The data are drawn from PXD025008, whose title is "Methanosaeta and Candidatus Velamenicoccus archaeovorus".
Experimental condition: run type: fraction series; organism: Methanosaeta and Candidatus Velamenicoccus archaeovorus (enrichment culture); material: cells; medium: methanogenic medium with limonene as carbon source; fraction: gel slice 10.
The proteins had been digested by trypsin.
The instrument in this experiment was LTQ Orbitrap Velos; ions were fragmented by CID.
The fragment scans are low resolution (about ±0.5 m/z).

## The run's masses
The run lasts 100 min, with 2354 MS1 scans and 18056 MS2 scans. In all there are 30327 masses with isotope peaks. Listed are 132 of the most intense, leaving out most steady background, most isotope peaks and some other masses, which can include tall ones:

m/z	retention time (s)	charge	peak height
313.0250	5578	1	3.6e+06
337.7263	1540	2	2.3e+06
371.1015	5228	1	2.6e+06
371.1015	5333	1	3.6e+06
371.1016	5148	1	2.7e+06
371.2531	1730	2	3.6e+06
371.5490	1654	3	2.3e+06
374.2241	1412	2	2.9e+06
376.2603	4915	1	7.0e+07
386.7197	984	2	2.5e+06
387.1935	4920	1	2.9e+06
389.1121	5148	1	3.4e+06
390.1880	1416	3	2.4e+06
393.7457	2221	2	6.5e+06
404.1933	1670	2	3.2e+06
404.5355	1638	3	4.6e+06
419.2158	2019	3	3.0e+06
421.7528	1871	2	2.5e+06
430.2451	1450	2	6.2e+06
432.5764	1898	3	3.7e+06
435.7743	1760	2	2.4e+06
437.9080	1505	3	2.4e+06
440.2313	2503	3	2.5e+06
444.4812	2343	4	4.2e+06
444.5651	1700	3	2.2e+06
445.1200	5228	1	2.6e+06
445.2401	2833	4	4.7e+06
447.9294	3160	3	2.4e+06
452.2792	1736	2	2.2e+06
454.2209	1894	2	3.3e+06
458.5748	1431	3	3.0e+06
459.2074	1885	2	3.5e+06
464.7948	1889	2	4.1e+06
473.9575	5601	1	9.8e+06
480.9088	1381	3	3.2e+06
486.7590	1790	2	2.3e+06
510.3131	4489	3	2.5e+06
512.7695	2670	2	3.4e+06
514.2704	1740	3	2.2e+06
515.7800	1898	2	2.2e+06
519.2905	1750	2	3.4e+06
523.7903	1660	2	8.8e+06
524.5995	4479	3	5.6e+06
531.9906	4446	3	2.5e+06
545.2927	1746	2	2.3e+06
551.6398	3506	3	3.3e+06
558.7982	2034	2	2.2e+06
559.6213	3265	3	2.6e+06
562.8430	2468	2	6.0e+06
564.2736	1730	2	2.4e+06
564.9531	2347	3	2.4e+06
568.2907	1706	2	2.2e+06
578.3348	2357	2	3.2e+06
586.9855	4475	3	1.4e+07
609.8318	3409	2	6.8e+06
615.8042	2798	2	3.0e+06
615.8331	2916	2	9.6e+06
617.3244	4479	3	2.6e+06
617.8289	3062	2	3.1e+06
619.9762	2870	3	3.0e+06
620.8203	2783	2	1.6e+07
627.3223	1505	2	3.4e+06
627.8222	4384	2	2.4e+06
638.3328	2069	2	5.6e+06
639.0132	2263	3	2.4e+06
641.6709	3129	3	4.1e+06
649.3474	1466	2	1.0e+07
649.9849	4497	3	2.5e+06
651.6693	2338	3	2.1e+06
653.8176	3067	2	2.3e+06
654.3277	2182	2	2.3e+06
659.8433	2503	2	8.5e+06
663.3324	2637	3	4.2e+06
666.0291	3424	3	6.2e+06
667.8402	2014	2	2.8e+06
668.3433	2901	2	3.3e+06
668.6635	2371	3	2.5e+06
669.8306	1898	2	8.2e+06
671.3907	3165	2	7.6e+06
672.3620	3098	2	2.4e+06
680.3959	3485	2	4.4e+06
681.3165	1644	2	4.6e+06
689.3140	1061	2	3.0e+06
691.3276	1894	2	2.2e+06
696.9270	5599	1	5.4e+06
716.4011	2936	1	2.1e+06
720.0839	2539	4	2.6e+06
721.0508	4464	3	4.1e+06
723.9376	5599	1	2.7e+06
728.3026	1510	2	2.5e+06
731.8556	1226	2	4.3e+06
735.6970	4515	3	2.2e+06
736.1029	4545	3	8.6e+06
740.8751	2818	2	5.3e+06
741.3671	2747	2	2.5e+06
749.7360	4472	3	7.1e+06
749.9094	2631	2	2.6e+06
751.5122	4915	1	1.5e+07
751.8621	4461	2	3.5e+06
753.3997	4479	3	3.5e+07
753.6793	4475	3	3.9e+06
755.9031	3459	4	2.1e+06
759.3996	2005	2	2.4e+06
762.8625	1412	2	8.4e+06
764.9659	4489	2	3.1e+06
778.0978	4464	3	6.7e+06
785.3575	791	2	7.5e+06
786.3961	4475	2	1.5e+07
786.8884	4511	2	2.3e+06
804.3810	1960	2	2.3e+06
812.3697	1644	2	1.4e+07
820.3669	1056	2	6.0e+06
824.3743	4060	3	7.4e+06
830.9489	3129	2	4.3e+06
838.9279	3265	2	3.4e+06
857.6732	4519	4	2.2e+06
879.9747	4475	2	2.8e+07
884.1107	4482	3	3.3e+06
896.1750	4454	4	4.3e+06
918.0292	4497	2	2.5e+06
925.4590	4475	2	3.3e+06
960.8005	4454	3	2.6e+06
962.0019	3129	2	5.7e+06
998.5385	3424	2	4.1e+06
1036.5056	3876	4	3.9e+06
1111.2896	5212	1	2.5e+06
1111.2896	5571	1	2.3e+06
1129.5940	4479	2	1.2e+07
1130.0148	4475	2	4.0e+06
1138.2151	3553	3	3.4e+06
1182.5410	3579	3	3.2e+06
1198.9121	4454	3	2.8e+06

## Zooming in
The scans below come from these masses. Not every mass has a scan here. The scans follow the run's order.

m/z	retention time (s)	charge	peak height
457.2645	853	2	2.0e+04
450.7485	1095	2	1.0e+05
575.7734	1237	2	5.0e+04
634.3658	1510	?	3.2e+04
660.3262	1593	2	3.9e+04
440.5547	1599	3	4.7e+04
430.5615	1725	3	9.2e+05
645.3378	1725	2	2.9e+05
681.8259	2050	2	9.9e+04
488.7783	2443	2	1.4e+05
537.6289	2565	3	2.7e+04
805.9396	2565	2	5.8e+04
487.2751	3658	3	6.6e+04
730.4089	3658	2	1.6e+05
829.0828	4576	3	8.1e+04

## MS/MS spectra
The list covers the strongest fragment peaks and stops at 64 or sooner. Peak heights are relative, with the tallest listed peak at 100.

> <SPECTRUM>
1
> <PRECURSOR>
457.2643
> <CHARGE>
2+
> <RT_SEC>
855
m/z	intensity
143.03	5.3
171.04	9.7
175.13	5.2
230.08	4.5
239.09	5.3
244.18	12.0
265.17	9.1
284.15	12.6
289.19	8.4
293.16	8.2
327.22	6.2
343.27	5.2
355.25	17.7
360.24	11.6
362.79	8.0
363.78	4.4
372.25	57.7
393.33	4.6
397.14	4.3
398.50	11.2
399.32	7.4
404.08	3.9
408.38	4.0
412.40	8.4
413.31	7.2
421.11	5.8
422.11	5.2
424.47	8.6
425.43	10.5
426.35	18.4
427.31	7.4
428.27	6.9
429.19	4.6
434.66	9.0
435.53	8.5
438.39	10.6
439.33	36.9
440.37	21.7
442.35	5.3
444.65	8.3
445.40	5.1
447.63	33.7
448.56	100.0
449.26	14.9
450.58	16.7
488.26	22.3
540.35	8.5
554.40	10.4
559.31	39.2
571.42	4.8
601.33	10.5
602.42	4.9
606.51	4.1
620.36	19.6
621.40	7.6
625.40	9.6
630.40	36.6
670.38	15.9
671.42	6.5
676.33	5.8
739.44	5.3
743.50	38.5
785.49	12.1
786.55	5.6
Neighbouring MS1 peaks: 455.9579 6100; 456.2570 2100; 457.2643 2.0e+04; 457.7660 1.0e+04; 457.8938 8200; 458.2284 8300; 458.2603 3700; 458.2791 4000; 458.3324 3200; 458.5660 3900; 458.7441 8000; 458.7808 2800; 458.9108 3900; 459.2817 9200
Rank 1: AVLAAQANR
Confidence in the match: 0.99
Peak labels: [(171.04, "b2"), (175.13, "y1"), (284.15, "b3"), (289.19, "y2"), (343.27, "y3-NH3"), (355.25, "b4"), (360.24, "y3"), (372.25, "y7++"), (408.38, "b5-H2O"), (426.35, "b5"), (427.31, "b5 M+1"), (448.56, "prec-H2O++"), (488.26, "y4"), (554.40, "b6"), (559.31, "y5"), (625.40, "b7"), (630.40, "y6"), (739.44, "b8"), (743.50, "y7")]

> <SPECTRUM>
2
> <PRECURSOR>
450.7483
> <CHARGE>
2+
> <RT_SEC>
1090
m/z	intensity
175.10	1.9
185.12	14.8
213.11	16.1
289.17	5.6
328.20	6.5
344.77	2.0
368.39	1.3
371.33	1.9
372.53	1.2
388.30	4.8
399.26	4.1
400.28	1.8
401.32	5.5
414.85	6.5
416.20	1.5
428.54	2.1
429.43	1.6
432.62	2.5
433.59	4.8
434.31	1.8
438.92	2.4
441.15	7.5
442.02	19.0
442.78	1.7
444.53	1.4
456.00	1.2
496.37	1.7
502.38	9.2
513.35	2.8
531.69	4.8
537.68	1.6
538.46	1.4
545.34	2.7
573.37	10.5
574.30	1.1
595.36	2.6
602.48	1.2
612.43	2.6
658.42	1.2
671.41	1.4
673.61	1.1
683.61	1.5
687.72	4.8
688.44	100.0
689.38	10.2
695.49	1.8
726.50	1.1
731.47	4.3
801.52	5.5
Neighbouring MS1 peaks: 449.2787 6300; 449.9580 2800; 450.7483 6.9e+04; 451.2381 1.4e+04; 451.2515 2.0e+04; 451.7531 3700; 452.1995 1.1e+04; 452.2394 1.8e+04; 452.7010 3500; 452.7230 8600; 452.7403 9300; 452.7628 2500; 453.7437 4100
Rank 1: VLDANVNR
Confidence in the match: 0.99
Peak labels: [(185.12, "a2"), (213.11, "b2"), (289.17, "y2"), (328.20, "b3"), (388.30, "y3"), (399.26, "b4"), (401.32, "y7++"), (442.02, "prec-H2O++"), (502.38, "y4"), (513.35, "b5"), (573.37, "y5"), (574.30, "y5 M+1"), (595.36, "b6-NH3"), (612.43, "b6"), (688.44, "y6"), (689.38, "y6 M+1"), (801.52, "y7")]

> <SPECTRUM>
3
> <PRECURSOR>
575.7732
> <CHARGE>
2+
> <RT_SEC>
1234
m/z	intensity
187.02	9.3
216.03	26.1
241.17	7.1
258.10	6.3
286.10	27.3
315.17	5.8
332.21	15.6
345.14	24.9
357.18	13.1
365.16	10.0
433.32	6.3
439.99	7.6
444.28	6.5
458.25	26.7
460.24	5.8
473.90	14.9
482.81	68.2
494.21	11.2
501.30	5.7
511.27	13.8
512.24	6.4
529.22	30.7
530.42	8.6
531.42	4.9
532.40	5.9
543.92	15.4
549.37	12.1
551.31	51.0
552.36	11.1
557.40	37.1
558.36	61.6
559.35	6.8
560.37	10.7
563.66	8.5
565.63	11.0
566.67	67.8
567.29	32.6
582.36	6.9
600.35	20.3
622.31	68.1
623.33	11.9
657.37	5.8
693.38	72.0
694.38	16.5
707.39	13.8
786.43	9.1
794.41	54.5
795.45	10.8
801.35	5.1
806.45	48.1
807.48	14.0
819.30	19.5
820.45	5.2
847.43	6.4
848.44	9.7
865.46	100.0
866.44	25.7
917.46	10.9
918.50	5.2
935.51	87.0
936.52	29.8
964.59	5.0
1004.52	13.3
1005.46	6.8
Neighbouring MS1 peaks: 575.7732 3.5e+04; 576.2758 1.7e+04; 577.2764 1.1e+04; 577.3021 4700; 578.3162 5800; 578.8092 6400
Rank 1: DAVASM(ox)DLGQK
Confidence in the match: 0.99
Peak labels: [(187.02, "b2"), (286.10, "b3"), (315.17, "y3-NH3"), (332.21, "y3"), (357.18, "b4"), (433.32, "y8++"), (444.28, "b5"), (473.90, "y9-H2O++"), (482.81, "y9++"), (560.37, "y5"), (566.67, "prec-H2O++"), (707.39, "y6"), (794.41, "y7"), (795.45, "y7 M+1"), (801.35, "b8-H2O"), (819.30, "b8"), (820.45, "b8 M+1"), (847.43, "y8-H2O"), (848.44, "y8-NH3 or a9"), (865.46, "y8"), (866.44, "y8 M+1"), (964.59, "y9"), (1004.52, "b10"), (1005.46, "b10 M+1")]

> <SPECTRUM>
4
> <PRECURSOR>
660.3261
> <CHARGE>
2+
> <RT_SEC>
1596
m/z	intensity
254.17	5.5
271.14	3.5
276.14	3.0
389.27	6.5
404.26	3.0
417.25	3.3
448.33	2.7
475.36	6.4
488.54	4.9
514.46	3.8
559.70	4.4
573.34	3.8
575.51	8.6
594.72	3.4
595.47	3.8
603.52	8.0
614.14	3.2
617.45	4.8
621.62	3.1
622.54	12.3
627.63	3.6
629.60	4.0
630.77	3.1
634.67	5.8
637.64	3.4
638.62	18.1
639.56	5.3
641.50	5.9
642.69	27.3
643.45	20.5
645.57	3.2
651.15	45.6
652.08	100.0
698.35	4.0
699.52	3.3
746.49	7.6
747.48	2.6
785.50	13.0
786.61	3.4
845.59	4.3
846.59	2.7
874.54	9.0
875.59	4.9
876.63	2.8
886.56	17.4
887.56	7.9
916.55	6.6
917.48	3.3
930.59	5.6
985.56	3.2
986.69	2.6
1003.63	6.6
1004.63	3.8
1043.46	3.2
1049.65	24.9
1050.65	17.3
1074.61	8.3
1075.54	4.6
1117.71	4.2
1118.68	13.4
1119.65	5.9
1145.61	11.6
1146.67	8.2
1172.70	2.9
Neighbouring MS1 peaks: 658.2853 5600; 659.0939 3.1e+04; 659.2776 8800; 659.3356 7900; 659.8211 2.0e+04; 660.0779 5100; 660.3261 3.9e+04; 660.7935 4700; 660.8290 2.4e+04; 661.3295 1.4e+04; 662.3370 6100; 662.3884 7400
Rank 1: NRYTYFASAAR
Confidence in the match: 0.99
Peak labels: [(254.17, "b2-NH3"), (404.26, "y4"), (417.25, "b3-NH3"), (475.36, "y5"), (603.52, "y10++"), (622.54, "y6"), (651.15, "prec-H2O++"), (698.35, "b5"), (785.50, "y7"), (786.61, "y7 M+1"), (845.59, "b6"), (846.59, "b6 M+1"), (886.56, "y8"), (887.56, "y8 M+1"), (916.55, "b7"), (917.48, "b7 M+1"), (985.56, "b8-H2O"), (1003.63, "b8"), (1004.63, "b8 M+1"), (1049.65, "y9"), (1050.65, "y9 M+1"), (1074.61, "b9"), (1075.54, "b9 M+1"), (1145.61, "b10"), (1146.67, "b10 M+1")]

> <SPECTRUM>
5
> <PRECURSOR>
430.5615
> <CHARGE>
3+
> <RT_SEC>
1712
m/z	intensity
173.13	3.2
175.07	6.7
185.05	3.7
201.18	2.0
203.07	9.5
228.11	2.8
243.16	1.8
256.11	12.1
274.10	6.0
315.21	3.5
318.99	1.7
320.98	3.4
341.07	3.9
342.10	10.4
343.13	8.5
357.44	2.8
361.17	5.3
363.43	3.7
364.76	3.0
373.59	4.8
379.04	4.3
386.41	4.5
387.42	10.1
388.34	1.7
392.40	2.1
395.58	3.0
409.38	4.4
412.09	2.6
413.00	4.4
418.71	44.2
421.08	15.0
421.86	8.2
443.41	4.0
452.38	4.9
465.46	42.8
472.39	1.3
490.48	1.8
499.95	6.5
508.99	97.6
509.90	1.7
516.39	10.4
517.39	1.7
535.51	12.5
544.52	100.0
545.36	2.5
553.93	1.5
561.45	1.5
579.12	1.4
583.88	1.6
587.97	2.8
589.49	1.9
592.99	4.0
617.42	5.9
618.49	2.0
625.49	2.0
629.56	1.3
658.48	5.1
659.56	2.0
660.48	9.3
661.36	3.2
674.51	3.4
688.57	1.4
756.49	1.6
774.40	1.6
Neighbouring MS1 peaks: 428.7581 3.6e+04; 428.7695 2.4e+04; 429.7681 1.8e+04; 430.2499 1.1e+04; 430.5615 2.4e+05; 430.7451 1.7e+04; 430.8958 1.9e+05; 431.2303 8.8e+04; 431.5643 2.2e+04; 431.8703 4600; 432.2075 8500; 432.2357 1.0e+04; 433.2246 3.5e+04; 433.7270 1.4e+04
Rank 1: DSASGDKIELVR
Confidence in the match: 0.99
Peak labels: [(203.07, "b2"), (256.11, "b3-H2O or y2-H2O"), (361.17, "b4"), (387.42, "y3"), (388.34, "y3 M+1"), (452.38, "b9++"), (465.46, "y8++"), (508.99, "y9++ or b10++"), (516.39, "y4"), (517.39, "y4 M+1"), (535.51, "y10-H2O++"), (544.52, "y10++"), (587.97, "y11++")]

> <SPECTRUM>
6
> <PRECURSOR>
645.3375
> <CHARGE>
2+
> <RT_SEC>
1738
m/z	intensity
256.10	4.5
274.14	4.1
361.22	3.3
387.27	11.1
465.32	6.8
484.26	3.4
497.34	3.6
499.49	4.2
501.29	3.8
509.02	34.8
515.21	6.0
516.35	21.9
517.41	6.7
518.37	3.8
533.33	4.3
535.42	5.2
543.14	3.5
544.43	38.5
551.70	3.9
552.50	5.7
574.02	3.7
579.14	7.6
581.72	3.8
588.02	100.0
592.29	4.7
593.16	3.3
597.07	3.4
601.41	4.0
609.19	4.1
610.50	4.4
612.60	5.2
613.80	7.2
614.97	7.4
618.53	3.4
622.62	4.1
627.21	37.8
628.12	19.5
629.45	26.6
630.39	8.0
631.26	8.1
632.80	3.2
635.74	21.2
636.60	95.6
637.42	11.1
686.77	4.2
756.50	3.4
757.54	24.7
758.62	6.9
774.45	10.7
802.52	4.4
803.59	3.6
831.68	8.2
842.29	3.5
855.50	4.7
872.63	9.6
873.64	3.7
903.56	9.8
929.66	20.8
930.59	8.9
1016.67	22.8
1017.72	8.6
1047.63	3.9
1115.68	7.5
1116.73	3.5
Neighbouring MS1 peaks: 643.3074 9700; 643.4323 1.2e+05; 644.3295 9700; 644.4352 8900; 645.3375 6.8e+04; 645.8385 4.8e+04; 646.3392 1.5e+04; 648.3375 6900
The same neutral mass as scan 5, in a different charge state and at about the same time. Shared peaks include that scan's b4, y3, y4, y10++ and y11++.
Rank 1: DSASGDKIELVR
Confidence in the match: 0.99
Peak labels: [(256.10, "b3-H2O"), (361.22, "b4"), (387.27, "y3"), (509.02, "y9++ or b10++"), (515.21, "b6-H2O"), (516.35, "y4"), (517.41, "y4 M+1"), (533.33, "b6"), (544.43, "y10++"), (588.02, "y11++"), (629.45, "y5"), (630.39, "y5 M+1"), (636.60, "prec-H2O++"), (756.50, "b8-H2O"), (757.54, "y6"), (758.62, "y6 M+1"), (774.45, "b8"), (855.50, "y7-NH3"), (872.63, "y7"), (873.64, "y7 M+1"), (903.56, "b9"), (929.66, "y8"), (930.59, "y8 M+1"), (1016.67, "y9"), (1017.72, "y9 M+1"), (1115.68, "b11"), (1116.73, "b11 M+1")]

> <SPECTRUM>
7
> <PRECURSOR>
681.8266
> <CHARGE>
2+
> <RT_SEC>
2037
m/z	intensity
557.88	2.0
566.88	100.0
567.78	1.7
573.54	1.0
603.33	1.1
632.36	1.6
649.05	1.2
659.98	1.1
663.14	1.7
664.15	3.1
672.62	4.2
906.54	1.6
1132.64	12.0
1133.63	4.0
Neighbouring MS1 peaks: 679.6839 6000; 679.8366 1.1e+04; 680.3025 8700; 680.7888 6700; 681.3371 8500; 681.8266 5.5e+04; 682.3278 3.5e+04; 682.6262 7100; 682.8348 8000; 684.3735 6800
Rank 1: VMPESTDVDLEK
Confidence in the match: 0.90
Peak labels: [(566.88, "y10++"), (1132.64, "y10"), (1133.63, "y10 M+1")]

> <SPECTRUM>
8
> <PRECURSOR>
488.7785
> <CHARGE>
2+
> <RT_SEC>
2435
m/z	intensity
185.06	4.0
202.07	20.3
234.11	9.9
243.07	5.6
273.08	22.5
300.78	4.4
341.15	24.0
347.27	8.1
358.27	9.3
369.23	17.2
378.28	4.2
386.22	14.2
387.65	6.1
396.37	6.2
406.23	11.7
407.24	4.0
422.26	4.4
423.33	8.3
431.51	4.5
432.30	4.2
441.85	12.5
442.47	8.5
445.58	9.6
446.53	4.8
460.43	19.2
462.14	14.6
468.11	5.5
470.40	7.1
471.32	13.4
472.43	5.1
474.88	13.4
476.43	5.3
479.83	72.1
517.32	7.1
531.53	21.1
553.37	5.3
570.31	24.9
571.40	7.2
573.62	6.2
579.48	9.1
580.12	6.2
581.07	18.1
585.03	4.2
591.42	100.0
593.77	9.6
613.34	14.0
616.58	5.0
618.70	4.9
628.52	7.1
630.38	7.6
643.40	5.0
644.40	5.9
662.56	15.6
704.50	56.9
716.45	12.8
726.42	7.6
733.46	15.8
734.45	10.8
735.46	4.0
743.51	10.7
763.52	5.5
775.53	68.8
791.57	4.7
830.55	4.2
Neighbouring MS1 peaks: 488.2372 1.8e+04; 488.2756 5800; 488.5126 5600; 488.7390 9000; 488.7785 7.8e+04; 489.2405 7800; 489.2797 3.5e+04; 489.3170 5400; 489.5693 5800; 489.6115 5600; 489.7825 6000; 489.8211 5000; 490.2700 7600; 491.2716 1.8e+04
Rank 1: SNAIMLLSK
Confidence in the match: 0.99
Peak labels: [(185.06, "b2-NH3"), (202.07, "b2"), (234.11, "y2"), (273.08, "b3"), (347.27, "y3"), (358.27, "a4"), (369.23, "b4-NH3"), (386.22, "b4"), (445.58, "y8++"), (460.43, "y4"), (479.83, "prec-H2O++"), (517.32, "b5"), (591.42, "y5"), (613.34, "b6-NH3"), (630.38, "b6"), (704.50, "y6"), (726.42, "b7-NH3"), (743.51, "b7"), (775.53, "y7"), (830.55, "b8")]

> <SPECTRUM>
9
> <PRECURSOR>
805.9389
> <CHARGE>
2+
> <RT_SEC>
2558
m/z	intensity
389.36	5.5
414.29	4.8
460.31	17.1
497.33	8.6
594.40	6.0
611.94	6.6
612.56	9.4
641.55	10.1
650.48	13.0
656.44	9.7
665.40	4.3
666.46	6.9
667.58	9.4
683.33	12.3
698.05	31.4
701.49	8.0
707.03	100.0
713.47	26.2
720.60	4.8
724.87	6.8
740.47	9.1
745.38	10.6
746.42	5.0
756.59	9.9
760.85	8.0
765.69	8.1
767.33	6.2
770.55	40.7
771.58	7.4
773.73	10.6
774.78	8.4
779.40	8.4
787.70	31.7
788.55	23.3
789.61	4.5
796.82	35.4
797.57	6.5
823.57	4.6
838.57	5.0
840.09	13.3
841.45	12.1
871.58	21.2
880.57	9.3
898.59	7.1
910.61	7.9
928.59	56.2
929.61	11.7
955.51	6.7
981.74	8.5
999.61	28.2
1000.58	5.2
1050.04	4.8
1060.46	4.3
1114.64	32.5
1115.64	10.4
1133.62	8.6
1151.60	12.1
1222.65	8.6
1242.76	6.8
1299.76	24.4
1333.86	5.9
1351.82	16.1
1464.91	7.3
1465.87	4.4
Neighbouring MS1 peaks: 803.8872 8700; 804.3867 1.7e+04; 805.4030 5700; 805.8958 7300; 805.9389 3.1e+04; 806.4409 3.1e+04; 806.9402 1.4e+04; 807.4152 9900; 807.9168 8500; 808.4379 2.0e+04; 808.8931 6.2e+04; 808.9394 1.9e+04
Rank 1: VVLGQDAGTGGPVAELK
Confidence in the match: 0.99
Peak labels: [(389.36, "y3"), (460.31, "y4"), (497.33, "b5"), (594.40, "b6-H2O"), (641.55, "y14-H2O++"), (650.48, "y14++"), (656.44, "y6"), (665.40, "b7-H2O"), (666.46, "b7-NH3"), (683.33, "b7"), (698.05, "y15-H2O++"), (707.03, "y15++"), (713.47, "y7"), (740.47, "b8"), (756.59, "y16++"), (770.55, "y8"), (771.58, "y8 M+1"), (796.82, "prec-H2O++"), (823.57, "b9-H2O"), (841.45, "b9"), (871.58, "y9"), (880.57, "b10-H2O"), (898.59, "b10"), (910.61, "y10-H2O"), (928.59, "y10"), (929.61, "y10 M+1"), (955.51, "b11"), (999.61, "y11"), (1000.58, "y11 M+1"), (1114.64, "y12"), (1115.64, "y12 M+1"), (1133.62, "b13-H2O"), (1151.60, "b13"), (1222.65, "b14"), (1242.76, "y13"), (1299.76, "y14"), (1333.86, "b15-H2O"), (1351.82, "b15"), (1464.91, "b16"), (1465.87, "b16 M+1")]

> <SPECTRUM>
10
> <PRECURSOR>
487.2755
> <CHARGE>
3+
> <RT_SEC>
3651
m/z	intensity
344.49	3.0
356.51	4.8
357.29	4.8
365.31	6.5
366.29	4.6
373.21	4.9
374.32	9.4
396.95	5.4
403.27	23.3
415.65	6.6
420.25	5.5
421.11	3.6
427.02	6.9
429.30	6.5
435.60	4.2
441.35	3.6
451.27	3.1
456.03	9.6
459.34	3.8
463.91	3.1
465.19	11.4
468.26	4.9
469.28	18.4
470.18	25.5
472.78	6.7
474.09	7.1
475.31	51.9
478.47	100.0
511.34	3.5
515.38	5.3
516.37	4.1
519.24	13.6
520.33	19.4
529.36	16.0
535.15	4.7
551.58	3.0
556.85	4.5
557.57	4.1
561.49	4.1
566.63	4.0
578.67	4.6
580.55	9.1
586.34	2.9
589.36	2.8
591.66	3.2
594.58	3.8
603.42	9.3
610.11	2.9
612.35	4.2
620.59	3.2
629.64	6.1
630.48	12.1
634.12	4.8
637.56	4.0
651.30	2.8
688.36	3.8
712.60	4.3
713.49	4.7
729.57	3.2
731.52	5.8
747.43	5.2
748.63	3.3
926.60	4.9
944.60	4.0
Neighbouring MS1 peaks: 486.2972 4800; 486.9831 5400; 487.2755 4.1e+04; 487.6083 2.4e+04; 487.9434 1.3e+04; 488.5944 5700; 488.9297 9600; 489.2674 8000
Rank 1: TGTIGTVVQSLVER
Confidence in the match: 0.99
Peak labels: [(373.21, "b4"), (403.27, "y3"), (465.19, "y8++"), (520.33, "b11-H2O++"), (529.36, "b11++"), (603.42, "y5"), (630.48, "b7"), (729.57, "b8"), (731.52, "y6"), (944.60, "b10")]

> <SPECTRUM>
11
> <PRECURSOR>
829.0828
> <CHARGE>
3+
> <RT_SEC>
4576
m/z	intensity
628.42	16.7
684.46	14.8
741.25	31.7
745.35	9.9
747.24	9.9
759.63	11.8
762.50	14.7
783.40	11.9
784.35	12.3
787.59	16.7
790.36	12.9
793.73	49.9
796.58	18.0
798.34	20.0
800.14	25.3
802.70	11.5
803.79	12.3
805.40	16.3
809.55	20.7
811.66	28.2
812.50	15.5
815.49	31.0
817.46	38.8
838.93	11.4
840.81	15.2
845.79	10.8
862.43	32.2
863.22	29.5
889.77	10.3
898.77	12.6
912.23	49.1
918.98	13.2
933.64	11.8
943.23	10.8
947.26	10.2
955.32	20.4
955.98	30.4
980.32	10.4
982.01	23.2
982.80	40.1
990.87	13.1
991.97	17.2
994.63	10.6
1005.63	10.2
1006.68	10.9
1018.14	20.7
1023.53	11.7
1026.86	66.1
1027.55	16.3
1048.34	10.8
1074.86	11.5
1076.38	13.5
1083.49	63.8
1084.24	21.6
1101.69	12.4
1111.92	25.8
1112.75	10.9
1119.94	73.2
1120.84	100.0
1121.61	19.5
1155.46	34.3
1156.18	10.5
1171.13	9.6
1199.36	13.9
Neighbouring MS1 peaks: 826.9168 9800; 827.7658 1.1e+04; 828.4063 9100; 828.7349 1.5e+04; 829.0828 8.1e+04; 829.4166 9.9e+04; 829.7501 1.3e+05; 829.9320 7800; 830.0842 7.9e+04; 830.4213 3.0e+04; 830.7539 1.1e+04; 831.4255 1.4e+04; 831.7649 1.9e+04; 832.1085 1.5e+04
Rank 1: EQGVAVSEPEEVLLNEVSAALGSSA
Confidence in the match: 0.60
Peak labels: [(684.46, "b13++"), (741.25, "b14++"), (762.50, "y9"), (862.43, "b16++"), (912.23, "b17++"), (1005.63, "y11"), (1026.86, "b20++"), (1083.49, "b21++"), (1155.46, "b11")]

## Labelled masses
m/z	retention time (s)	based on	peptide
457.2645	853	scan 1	AVLAAQANR
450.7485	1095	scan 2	VLDANVNR
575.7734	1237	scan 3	DAVASM(ox)DLGQK
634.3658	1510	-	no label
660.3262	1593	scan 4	NRYTYFASAAR
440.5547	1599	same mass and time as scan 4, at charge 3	NRYTYFASAAR
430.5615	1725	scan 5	DSASGDKIELVR
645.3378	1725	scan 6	DSASGDKIELVR
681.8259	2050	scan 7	VMPESTDVDLEK
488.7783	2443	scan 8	SNAIMLLSK
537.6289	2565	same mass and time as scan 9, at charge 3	VVLGQDAGTGGPVAELK
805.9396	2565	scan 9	VVLGQDAGTGGPVAELK
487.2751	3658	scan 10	TGTIGTVVQSLVER
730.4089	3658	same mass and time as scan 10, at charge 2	TGTIGTVVQSLVER
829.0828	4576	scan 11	EQGVAVSEPEEVLLNEVSAALGSSA (uncertain)